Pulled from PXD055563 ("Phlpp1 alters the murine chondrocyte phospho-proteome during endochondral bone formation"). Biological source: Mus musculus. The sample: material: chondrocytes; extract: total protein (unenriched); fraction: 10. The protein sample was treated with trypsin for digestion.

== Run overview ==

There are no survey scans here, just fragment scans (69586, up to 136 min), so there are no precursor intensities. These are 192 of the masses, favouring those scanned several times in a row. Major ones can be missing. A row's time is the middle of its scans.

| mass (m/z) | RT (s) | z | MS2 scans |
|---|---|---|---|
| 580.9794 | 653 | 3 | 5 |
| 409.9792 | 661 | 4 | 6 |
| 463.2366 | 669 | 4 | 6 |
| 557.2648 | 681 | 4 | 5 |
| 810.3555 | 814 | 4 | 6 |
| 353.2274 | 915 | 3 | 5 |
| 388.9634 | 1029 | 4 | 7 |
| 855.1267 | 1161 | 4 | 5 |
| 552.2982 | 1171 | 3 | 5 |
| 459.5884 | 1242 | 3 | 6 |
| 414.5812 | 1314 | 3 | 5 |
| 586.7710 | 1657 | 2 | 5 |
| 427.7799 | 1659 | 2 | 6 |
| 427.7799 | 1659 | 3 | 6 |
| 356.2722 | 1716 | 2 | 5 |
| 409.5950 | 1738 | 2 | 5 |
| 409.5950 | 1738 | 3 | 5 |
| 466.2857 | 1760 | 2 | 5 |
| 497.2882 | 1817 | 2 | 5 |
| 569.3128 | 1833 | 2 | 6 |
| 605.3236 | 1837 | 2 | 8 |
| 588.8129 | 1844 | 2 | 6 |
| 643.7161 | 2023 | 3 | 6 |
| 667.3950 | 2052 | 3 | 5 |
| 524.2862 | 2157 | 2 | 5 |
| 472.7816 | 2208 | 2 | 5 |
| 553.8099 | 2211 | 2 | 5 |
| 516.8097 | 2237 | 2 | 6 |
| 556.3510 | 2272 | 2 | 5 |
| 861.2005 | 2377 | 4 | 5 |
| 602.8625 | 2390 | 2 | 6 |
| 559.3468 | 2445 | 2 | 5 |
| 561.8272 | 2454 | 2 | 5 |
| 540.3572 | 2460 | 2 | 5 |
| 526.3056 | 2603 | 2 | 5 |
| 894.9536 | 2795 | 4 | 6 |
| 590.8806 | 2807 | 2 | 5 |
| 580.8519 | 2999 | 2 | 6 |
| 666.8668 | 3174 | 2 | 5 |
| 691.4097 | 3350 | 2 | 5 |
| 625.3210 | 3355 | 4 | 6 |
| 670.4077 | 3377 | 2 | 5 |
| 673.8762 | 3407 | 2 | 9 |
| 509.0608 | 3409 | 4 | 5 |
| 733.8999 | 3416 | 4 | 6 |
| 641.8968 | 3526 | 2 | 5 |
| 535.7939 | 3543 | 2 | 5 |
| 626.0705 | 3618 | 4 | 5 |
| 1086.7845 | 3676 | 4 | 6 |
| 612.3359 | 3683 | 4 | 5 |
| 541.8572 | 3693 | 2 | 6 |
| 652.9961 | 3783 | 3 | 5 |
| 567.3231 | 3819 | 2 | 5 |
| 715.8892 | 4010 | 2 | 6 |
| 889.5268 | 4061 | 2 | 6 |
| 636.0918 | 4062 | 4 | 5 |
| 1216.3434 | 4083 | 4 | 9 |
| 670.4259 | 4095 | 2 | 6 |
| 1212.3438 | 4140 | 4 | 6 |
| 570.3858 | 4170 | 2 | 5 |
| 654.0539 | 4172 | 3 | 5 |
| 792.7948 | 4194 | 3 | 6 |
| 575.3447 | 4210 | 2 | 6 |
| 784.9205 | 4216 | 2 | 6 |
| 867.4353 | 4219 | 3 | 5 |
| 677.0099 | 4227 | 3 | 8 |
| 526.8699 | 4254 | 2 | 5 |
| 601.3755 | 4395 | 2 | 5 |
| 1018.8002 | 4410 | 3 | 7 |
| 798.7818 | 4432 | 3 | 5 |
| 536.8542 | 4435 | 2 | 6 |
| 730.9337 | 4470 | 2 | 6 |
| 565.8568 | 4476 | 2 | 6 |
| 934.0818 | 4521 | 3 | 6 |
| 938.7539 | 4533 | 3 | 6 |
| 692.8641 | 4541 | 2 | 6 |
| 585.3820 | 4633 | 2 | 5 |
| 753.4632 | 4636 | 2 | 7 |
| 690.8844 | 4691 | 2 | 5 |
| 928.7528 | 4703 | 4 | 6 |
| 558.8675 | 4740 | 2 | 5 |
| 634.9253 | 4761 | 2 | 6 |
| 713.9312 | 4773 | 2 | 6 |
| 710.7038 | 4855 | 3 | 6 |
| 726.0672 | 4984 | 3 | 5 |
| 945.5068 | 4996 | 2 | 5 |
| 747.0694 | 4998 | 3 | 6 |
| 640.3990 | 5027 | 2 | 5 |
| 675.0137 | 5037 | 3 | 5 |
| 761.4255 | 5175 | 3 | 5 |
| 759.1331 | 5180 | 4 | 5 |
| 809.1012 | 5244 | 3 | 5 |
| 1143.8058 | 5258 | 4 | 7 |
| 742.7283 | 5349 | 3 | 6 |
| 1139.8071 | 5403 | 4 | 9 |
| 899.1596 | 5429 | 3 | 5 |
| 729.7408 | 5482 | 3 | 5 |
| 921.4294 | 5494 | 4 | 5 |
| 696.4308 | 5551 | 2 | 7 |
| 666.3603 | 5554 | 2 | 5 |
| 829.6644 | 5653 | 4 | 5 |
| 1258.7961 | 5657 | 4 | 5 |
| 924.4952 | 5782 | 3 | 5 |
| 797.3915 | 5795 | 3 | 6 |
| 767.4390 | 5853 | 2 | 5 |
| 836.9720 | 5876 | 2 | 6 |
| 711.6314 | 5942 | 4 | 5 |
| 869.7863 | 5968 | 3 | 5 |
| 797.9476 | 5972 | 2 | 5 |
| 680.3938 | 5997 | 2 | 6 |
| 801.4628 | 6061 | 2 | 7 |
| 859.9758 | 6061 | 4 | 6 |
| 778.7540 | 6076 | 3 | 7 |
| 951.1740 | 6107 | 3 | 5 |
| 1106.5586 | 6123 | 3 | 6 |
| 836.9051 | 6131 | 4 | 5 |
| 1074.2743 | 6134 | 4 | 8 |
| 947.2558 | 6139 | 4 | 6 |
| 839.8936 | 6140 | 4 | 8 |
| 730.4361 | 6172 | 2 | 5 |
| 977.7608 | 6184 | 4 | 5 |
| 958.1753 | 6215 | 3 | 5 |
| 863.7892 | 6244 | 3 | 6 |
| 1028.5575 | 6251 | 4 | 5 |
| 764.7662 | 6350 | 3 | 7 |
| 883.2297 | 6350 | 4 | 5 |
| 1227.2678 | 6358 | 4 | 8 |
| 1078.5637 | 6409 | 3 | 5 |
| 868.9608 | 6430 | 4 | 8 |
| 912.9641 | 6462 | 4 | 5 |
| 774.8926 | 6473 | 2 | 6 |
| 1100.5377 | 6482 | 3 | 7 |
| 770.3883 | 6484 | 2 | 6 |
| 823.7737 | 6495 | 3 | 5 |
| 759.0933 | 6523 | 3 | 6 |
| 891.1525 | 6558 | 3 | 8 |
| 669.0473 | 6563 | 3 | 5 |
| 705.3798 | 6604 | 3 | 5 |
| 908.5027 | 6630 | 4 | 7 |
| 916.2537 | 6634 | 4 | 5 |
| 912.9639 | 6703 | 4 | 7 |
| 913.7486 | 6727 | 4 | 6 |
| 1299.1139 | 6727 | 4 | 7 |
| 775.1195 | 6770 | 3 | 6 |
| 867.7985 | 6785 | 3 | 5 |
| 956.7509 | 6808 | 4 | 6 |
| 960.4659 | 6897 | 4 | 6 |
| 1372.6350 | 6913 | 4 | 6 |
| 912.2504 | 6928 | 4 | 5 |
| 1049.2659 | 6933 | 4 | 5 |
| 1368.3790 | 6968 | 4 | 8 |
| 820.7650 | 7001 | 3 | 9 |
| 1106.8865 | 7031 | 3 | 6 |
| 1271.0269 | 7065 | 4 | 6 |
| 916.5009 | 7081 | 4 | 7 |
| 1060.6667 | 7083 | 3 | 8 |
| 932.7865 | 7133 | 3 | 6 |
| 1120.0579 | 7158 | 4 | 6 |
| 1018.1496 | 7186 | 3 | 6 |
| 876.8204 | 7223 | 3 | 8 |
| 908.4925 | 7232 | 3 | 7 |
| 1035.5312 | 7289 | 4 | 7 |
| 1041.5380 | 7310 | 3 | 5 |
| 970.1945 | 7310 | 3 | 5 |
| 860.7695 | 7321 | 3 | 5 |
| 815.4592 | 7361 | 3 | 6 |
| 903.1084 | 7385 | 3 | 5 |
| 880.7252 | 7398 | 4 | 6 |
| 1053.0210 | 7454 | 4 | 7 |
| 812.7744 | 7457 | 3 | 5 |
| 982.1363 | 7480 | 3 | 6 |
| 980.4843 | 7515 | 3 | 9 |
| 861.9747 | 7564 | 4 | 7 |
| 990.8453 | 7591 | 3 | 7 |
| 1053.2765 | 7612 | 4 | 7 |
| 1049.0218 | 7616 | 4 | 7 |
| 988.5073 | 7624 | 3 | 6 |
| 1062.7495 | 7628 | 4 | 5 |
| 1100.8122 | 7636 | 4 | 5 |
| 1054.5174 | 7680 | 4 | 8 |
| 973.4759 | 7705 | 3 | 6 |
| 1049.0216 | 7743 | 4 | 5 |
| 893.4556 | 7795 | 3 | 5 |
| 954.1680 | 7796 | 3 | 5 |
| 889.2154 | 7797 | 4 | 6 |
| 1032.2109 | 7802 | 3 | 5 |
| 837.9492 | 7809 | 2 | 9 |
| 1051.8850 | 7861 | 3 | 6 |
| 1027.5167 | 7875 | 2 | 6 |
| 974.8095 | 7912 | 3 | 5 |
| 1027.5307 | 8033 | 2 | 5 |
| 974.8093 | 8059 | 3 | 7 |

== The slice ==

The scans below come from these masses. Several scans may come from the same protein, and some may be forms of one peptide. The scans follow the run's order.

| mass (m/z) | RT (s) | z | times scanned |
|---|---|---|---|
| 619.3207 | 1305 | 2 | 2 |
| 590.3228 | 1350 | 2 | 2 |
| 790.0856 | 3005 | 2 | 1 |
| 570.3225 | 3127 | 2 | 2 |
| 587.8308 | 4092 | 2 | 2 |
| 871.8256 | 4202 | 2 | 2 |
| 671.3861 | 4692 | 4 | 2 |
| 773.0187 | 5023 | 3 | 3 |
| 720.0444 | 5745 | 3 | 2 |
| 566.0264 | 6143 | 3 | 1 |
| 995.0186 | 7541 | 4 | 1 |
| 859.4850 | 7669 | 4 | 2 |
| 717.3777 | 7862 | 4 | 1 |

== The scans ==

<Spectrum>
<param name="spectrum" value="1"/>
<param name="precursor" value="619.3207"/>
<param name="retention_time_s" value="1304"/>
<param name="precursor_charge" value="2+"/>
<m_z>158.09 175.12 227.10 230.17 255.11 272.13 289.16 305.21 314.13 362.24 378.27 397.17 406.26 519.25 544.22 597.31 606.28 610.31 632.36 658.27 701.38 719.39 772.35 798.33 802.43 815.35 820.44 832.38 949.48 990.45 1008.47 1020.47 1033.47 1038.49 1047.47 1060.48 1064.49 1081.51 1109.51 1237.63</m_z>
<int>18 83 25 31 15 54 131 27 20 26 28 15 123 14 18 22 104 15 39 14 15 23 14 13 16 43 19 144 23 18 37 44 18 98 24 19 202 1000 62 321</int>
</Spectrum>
ID: [+304.2071]-TPESTENR - 0.99
Protein: Protein PRRC2C (Prrc2c, Q3TLH4)
Annotation:
* 158.09 = y1-17
* 175.12 = y1
* 272.13 = y2-17
* 289.16 = y2
* 305.21 = whole tag
* 314.13 = int. PES
* 378.27 = a1
* 406.26 = b1
* 519.25 = y4
* 544.22 = int. PESTE
* 606.28 = y5
* 610.31 = parent-18(2+)
* 632.36 = b3
* 658.27 = int. PESTEN
* 701.38 = b4-18
* 719.39 = b4
* 802.43 = b5-18
* 815.35 = y7-17
* 820.44 = b5
* 832.38 = y7
* 949.48 = b6
* 1237.63 = parent

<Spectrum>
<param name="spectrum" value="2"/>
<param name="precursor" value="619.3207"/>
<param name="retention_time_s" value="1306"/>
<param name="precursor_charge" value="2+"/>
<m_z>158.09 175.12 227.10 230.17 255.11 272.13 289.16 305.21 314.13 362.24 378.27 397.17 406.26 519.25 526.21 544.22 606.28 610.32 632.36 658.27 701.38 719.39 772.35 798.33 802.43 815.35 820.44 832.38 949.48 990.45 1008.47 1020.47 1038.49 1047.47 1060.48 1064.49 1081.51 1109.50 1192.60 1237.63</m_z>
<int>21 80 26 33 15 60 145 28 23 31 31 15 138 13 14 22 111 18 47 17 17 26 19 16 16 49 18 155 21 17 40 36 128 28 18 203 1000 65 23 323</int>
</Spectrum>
The same precursor as scan 1 and at about the same time. Recurring here: that scan's b4, b5, b6, y1, y2, y4, y5 and y7.
ID: [+304.2071]-TPESTENR - 0.99
Protein: Protein PRRC2C (Prrc2c, Q3TLH4)
Annotation:
* 158.09 = y1-17
* 175.12 = y1
* 272.13 = y2-17
* 289.16 = y2
* 305.21 = whole tag
* 314.13 = int. PES
* 378.27 = a1
* 406.26 = b1
* 519.25 = y4
* 544.22 = int. PESTE
* 606.28 = y5
* 610.32 = parent-18(2+)
* 632.36 = b3
* 658.27 = int. PESTEN
* 701.38 = b4-18
* 719.39 = b4
* 802.43 = b5-18
* 815.35 = y7-17
* 820.44 = b5
* 832.38 = y7
* 949.48 = b6
* 1237.63 = parent

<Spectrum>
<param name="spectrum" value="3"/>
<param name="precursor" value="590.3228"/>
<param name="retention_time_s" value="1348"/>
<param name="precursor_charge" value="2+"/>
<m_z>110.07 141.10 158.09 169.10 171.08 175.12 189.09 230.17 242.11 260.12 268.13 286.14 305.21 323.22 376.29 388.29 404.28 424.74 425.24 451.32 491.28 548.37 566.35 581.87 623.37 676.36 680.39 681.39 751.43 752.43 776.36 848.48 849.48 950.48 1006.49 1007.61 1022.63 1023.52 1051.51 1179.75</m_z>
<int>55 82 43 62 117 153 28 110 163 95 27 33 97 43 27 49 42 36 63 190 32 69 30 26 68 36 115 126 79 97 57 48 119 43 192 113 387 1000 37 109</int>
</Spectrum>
ID: [+304.2071]-VGSGTNNAR - 0.50
Protein: 26S proteasome non-ATPase regulatory subunit 2 (Psmd2, Q8VDM4), if the peptide is right
Annotation:
* 158.09 = y1-17
* 175.12 = y1
* 305.21 = whole tag
* 376.29 = a1
* 404.28 = b1
* 776.36 = y8

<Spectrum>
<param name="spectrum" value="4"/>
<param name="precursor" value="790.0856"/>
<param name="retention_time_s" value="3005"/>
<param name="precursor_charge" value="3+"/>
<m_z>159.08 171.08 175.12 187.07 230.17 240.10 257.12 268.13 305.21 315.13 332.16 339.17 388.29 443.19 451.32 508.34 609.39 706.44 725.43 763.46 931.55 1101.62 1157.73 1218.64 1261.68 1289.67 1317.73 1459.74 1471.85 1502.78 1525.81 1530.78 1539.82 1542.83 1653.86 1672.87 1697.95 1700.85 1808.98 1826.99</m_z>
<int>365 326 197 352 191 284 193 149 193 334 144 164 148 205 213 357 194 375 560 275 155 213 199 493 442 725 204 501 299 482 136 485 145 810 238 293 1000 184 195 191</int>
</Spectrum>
ID: DAQQVEPEGQEK[+304.2071]PSPAVVR - 0.99
Protein: Protein PRRC2C (Prrc2c, Q3TLH4)
Annotation:
* 159.08 = a2
* 175.12 = y1
* 187.07 = b2
* 305.21 = whole tag
* 315.13 = b3
* 443.19 = b4
* 725.43 = y7
* 1157.73 = y8
* 1471.85 = y11
* 1697.95 = y13
* 1808.98 = y14-18
* 1826.99 = y14

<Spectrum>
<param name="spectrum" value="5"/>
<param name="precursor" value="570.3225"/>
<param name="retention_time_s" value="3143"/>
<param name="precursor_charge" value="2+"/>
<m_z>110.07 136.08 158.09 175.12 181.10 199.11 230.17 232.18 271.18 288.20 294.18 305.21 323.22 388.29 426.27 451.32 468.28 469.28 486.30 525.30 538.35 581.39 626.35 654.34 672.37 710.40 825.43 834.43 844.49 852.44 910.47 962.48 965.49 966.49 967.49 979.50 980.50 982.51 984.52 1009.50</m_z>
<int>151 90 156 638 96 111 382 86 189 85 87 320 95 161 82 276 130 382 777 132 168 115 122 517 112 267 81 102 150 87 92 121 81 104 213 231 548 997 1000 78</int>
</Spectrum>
ID: [+304.2071]-YGEPTLR - 0.99
Protein: 26S proteasome non-ATPase regulatory subunit 2 (Psmd2, Q8VDM4)
Annotation:
* 136.08 = immonium Y
* 158.09 = y1-17
* 175.12 = y1
* 271.18 = y2-17
* 288.20 = y2
* 305.21 = whole tag
* 468.28 = b1
* 469.28 = y4-17
* 486.30 = y4
* 525.30 = b2
* 626.35 = a3
* 654.34 = b3
* 672.37 = y6
* 834.43 = b5-18
* 852.44 = b5

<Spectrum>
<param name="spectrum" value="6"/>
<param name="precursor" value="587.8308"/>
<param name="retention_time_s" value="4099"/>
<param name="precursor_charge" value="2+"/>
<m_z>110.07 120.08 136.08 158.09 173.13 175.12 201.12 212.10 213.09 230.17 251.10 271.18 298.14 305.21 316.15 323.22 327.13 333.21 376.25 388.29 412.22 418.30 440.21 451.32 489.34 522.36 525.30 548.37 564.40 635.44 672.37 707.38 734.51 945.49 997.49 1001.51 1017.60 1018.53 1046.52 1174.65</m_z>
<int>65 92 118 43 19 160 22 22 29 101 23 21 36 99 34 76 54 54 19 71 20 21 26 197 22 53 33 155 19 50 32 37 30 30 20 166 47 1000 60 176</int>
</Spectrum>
ID: [+304.2071]-YGFQSLR - 0.98
Protein: Prenylcysteine oxidase 1 (Pcyox1, Q9CQF9)
Annotation:
* 120.08 = immonium F
* 136.08 = immonium Y
* 158.09 = y1-17
* 175.12 = y1
* 271.18 = y2-17
* 305.21 = whole tag
* 525.30 = b2
* 672.37 = b3
* 707.38 = y6
* 1174.65 = parent

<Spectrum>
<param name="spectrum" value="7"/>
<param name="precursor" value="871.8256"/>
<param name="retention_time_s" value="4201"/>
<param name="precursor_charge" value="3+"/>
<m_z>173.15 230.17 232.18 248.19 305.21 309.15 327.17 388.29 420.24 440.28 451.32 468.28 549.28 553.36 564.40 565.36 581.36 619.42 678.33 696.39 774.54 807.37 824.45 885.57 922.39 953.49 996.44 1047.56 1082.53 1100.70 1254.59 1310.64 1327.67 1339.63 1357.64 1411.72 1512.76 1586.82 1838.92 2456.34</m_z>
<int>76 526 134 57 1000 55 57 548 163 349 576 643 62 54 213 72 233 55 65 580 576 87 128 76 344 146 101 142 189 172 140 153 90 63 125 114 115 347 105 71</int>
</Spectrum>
ID: [+304.2071]-DEEEDGK[+304.2071]TPTQPLLK[+304.2071] with an M+1 precursor - 0.99
Protein: Solute carrier family 12 member 2 (Slc12a2, P55012)
Annotation:
* 305.21 = whole tag
* 309.15 = int. PTQ-18
* 327.17 = int. PTQ
* 420.24 = b1
* 451.32 = y1
* 549.28 = b2
* 564.40 = y2
* 678.33 = b3
* 774.54 = y4
* 807.37 = b4
* 885.57 = y5-17
* 922.39 = b5
* 1100.70 = y7
* 1411.72 = b7
* 1512.76 = b8
* 1838.92 = b11

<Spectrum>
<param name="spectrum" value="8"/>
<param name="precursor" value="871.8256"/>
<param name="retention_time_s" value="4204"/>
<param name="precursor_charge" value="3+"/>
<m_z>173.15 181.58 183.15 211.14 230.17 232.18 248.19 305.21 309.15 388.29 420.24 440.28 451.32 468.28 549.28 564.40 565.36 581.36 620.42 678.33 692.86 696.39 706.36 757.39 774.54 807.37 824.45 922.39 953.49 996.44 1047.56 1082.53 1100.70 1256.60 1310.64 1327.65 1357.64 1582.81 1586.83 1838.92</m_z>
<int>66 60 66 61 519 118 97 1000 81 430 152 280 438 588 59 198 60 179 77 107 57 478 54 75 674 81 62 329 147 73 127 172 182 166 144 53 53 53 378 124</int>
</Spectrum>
ID: [+304.2071]-DEEEDGK[+304.2071]TPTQPLLK[+304.2071] with an M+1 precursor - 0.99
Protein: Solute carrier family 12 member 2 (Slc12a2, P55012)
Annotation:
* 305.21 = whole tag
* 420.24 = b1
* 451.32 = y1
* 549.28 = b2
* 564.40 = y2
* 678.33 = b3
* 706.36 = b7(2+)
* 774.54 = y4
* 807.37 = b4
* 922.39 = b5
* 1100.70 = y7
* 1838.92 = b11

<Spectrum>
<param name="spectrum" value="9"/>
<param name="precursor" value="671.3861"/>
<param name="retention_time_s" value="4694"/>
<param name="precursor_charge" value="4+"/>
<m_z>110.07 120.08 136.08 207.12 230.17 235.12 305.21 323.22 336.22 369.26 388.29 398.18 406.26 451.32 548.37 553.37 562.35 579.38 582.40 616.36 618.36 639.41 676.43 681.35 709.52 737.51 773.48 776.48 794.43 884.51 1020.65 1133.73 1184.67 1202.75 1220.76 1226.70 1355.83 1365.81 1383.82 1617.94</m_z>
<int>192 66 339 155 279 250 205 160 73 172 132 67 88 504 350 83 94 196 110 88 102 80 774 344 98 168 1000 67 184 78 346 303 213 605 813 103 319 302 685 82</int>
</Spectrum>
ID: [+304.2071]-K[+304.2071]PWLSYPHYEPPQK[+304.2071] - 0.99
Protein: Prenylcysteine oxidase 1 (Pcyox1, Q9CQF9)
Annotation:
* 110.07 = immonium H
* 136.08 = immonium Y
* 207.12 = int. PH-28
* 235.12 = int. PH
* 305.21 = whole tag
* 369.26 = b1(2+)
* 398.18 = int. YPH
* 451.32 = y1
* 562.35 = y2-17
* 579.38 = y2
* 676.43 = y3
* 709.52 = a1
* 737.51 = b1
* 773.48 = y4
* 884.51 = y5-18
* 1020.65 = b3
* 1133.73 = b4
* 1202.75 = b5-18
* 1220.76 = b5
* 1355.83 = a6
* 1365.81 = b6-18
* 1383.82 = b6
* 1617.94 = b8

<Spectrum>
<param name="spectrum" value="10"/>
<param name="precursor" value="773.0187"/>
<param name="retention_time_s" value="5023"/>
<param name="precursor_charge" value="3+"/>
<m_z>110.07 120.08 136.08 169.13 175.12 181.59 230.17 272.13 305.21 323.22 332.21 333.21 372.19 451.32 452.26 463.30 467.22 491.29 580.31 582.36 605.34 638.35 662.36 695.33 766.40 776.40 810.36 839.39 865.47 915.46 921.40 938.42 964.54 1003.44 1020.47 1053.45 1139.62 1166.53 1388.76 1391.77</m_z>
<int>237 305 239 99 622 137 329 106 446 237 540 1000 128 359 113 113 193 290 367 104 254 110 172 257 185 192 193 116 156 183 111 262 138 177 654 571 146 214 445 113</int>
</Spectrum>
ID: [+304.2071]-WNGNEDMIDQDDLYER - 0.99
Protein: Prenylcysteine oxidase 1 (Pcyox1, Q9CQF9)
Annotation:
* 136.08 = immonium Y
* 175.12 = y1
* 305.21 = whole tag
* 463.30 = a1
* 467.22 = y3
* 491.29 = b1
* 580.31 = y4
* 605.34 = b2
* 662.36 = b3
* 695.33 = y5
* 776.40 = b4
* 810.36 = y6
* 921.40 = y7-17
* 938.42 = y7
* 1003.44 = b6-17
* 1020.47 = b6
* 1053.45 = y8
* 1166.53 = y9

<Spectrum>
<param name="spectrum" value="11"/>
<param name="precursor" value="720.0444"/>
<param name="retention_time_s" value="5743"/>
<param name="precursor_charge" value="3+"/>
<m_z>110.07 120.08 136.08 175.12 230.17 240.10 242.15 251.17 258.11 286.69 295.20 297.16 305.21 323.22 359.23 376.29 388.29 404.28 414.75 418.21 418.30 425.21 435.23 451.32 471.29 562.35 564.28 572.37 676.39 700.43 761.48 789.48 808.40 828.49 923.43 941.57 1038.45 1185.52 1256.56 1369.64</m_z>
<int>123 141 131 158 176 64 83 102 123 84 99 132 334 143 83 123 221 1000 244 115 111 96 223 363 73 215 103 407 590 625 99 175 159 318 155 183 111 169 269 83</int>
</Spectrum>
ID: K[+304.2071]ENIIAFDDMIEPYR - 0.90; else [+304.2071]-KENIIAFDDMIEPYR - 0.10
Protein: Solute carrier family 12 member 2 (Slc12a2, P55012)
Annotation for the first candidate:
* 120.08 = immonium F
* 136.08 = immonium Y
* 175.12 = y1
* 305.21 = whole tag
* 418.21 = y3-17
* 435.23 = y3
* 562.35 = b2
* 564.28 = y4
* 676.39 = b3
* 761.48 = a4
* 789.48 = b4
* 808.40 = y6
* 923.43 = y7
* 1038.45 = y8
* 1185.52 = y9
* 1256.56 = y10
* 1369.64 = y11

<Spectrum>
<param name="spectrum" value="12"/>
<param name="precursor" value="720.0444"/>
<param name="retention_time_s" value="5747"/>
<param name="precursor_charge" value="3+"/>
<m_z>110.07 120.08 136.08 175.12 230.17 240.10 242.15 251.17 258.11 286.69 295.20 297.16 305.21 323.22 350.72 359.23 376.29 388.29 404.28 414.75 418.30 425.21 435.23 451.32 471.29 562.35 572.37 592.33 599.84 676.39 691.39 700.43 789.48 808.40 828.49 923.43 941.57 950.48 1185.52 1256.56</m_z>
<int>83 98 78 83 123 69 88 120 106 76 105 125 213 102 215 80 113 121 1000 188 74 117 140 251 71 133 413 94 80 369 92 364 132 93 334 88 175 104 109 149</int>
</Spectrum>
Same precursor as scan 11 and at about the same time. Recurring here: scan 11's b3, b4, y1, y3, y6, y7, y9 and y10.
ID: K[+304.2071]ENIIAFDDMIEPYR - 0.98
Protein: Solute carrier family 12 member 2 (Slc12a2, P55012)
Annotation:
* 120.08 = immonium F
* 136.08 = immonium Y
* 175.12 = y1
* 305.21 = whole tag
* 435.23 = y3
* 562.35 = b2
* 676.39 = b3
* 789.48 = b4
* 808.40 = y6
* 923.43 = y7
* 1185.52 = y9
* 1256.56 = y10

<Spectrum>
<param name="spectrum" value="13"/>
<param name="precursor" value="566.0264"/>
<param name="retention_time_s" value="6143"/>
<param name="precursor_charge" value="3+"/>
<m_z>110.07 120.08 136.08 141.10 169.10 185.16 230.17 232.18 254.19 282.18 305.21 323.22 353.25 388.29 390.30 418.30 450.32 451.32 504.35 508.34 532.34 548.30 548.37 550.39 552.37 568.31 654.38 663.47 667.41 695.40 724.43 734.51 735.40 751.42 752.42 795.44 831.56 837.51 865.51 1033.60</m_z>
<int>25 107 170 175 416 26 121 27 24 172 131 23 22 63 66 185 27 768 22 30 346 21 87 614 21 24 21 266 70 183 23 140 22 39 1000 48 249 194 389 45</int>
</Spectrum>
ID: [+304.2071]-LNYGIPAIVK[+304.2071] - 0.99
Protein: Junction plakoglobin (Jup, Q02257)
Annotation:
* 136.08 = immonium Y
* 141.10 = int. PA-28
* 169.10 = int. PA
* 282.18 = int. IPA
* 305.21 = whole tag
* 390.30 = a1
* 418.30 = b1
* 451.32 = y1
* 504.35 = a2
* 532.34 = b2
* 550.39 = y2
* 663.47 = y3
* 667.41 = a3
* 695.40 = b3
* 724.43 = a4
* 734.51 = y4
* 735.40 = b4-17
* 752.42 = b4
* 831.56 = y5
* 837.51 = a5
* 865.51 = b5
* 1033.60 = b7

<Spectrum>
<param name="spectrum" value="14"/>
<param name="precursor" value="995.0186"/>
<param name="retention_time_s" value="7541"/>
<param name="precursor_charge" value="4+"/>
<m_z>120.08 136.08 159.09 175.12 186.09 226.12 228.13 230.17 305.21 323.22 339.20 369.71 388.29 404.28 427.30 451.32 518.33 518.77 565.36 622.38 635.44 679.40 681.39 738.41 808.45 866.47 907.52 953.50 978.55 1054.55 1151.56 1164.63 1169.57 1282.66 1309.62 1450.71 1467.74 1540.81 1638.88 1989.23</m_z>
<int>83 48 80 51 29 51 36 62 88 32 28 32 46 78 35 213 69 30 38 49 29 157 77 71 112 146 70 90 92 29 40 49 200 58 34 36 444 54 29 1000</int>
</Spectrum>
ID: [+304.2071]-VNYGQSTDINAFVGAVSLTAADSNLWAVEGGNK[+304.2071] - 0.99
Protein: Prenylcysteine oxidase 1 (Pcyox1, Q9CQF9)
Annotation:
* 120.08 = immonium F
* 136.08 = immonium Y
* 159.09 = immonium W
* 186.09 = int. GQ
* 228.13 = int. IN
* 305.21 = whole tag
* 404.28 = b1
* 451.32 = y1
* 518.33 = b2
* 565.36 = y2
* 622.38 = y3
* 679.40 = y4
* 681.39 = b3
* 738.41 = b4
* 808.45 = y5
* 866.47 = b5
* 907.52 = y6
* 953.50 = b6
* 978.55 = y7
* 1054.55 = b7
* 1151.56 = b8-18
* 1164.63 = y8
* 1169.57 = b8
* 1282.66 = b9
* 1450.71 = b11-17
* 1467.74 = b11

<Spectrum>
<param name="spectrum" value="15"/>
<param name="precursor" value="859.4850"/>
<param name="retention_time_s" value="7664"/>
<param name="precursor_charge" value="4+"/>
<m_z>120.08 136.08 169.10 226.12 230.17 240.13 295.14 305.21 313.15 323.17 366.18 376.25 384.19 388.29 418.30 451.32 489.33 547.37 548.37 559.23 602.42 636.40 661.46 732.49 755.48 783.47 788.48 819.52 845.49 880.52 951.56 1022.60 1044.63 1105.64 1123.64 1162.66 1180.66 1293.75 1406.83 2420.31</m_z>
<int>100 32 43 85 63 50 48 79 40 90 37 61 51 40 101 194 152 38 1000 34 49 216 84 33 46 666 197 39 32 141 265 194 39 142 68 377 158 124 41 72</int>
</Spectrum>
ID: [+304.2071]-AIFFPAATGILAGANISGDLADPQSAIPK[+304.2071] - 0.99
Protein: Solute carrier family 12 member 2 (Slc12a2, P55012)
Annotation:
* 120.08 = immonium F
* 169.10 = int. PA
* 226.12 = int. PQ
* 240.13 = int. PAA
* 295.14 = int. PQS-18
* 305.21 = whole tag
* 313.15 = int. PQS
* 376.25 = b1
* 384.19 = int. PQSA
* 451.32 = y1
* 489.33 = b2
* 548.37 = y2
* 636.40 = b3
* 661.46 = y3
* 732.49 = y4
* 755.48 = a4
* 783.47 = b4
* 819.52 = y5
* 880.52 = b5
* 951.56 = b6
* 1022.60 = b7
* 1044.63 = y7
* 1105.64 = b8-18
* 1123.64 = b8
* 1162.66 = b9-18
* 1180.66 = b9
* 1293.75 = b10
* 1406.83 = b11

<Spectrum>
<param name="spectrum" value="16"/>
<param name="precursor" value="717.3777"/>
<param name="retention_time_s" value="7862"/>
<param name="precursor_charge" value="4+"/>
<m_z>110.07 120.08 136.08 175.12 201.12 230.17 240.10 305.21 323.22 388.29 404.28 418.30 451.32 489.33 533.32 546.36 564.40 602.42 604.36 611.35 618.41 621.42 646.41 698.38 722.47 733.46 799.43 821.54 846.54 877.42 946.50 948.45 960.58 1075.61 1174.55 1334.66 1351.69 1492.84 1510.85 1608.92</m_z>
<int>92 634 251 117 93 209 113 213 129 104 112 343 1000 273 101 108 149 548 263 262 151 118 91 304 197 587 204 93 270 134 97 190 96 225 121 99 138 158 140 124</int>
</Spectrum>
ID: [+304.2071]-LALMLNDM[+15.9949]ELVEDIFTSC[+57.0215]K[+304.2071] - 0.99
Protein: 26S proteasome non-ATPase regulatory subunit 2 (Psmd2, Q8VDM4)
Annotation:
* 120.08 = immonium F
* 305.21 = whole tag
* 418.30 = b1
* 451.32 = y1
* 489.33 = b2
* 602.42 = b3
* 611.35 = y2
* 698.38 = y3
* 733.46 = b4
* 799.43 = y4
* 846.54 = b5
* 946.50 = y5
* 960.58 = b6
* 1075.61 = b7
* 1334.66 = b9-17
* 1351.69 = b9

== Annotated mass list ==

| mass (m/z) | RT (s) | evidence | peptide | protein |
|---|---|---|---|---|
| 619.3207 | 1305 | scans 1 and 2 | [+304.2071]-TPESTENR | Prrc2c |
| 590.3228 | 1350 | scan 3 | [+304.2071]-VGSGTNNAR (only a guess) | Psmd2, if the peptide is right |
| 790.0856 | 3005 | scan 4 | DAQQVEPEGQEK[+304.2071]PSPAVVR | Prrc2c |
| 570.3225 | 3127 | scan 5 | [+304.2071]-YGEPTLR | Psmd2 |
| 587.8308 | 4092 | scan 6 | [+304.2071]-YGFQSLR | Pcyox1 |
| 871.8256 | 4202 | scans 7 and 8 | [+304.2071]-DEEEDGK[+304.2071]TPTQPLLK[+304.2071] with an M+1 precursor | Slc12a2 |
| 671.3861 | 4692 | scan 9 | [+304.2071]-K[+304.2071]PWLSYPHYEPPQK[+304.2071] | Pcyox1 |
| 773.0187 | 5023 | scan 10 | [+304.2071]-WNGNEDMIDQDDLYER | Pcyox1 |
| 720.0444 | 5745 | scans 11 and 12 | K[+304.2071]ENIIAFDDMIEPYR | Slc12a2 |
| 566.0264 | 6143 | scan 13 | [+304.2071]-LNYGIPAIVK[+304.2071] | Jup |
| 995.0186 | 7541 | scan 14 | [+304.2071]-VNYGQSTDINAFVGAVSLTAADSNLWAVEGGNK[+304.2071] | Pcyox1 |
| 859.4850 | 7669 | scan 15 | [+304.2071]-AIFFPAATGILAGANISGDLADPQSAIPK[+304.2071] | Slc12a2 |
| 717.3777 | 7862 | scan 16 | [+304.2071]-LALMLNDM[+15.9949]ELVEDIFTSC[+57.0215]K[+304.2071] | Psmd2 |

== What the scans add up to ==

- Scans 1, 2 and 4: 2 peptides of Protein PRRC2C (Prrc2c, Q3TLH4). These scans cover residues 358-365 and 2082-2100 of its 2846 residues.
- Scans 5 and 16: 2 peptides of 26S proteasome non-ATPase regulatory subunit 2 (Psmd2, Q8VDM4). These scans cover residues 268-286 and 681-687 of its 908 residues. Scan 3 may belong here too.
- Scans 6, 9, 10 and 14: 4 peptides of Prenylcysteine oxidase 1 (Pcyox1, Q9CQF9). These scans cover residues 145-151, 223-255, 431-444 and 485-500 of its 505 residues.
- Scans 7, 8, 11, 12 and 15: 3 peptides of Solute carrier family 12 member 2 (Slc12a2, P55012). These scans cover residues 485-513, 970-984 and 1091-1105 of its 1205 residues.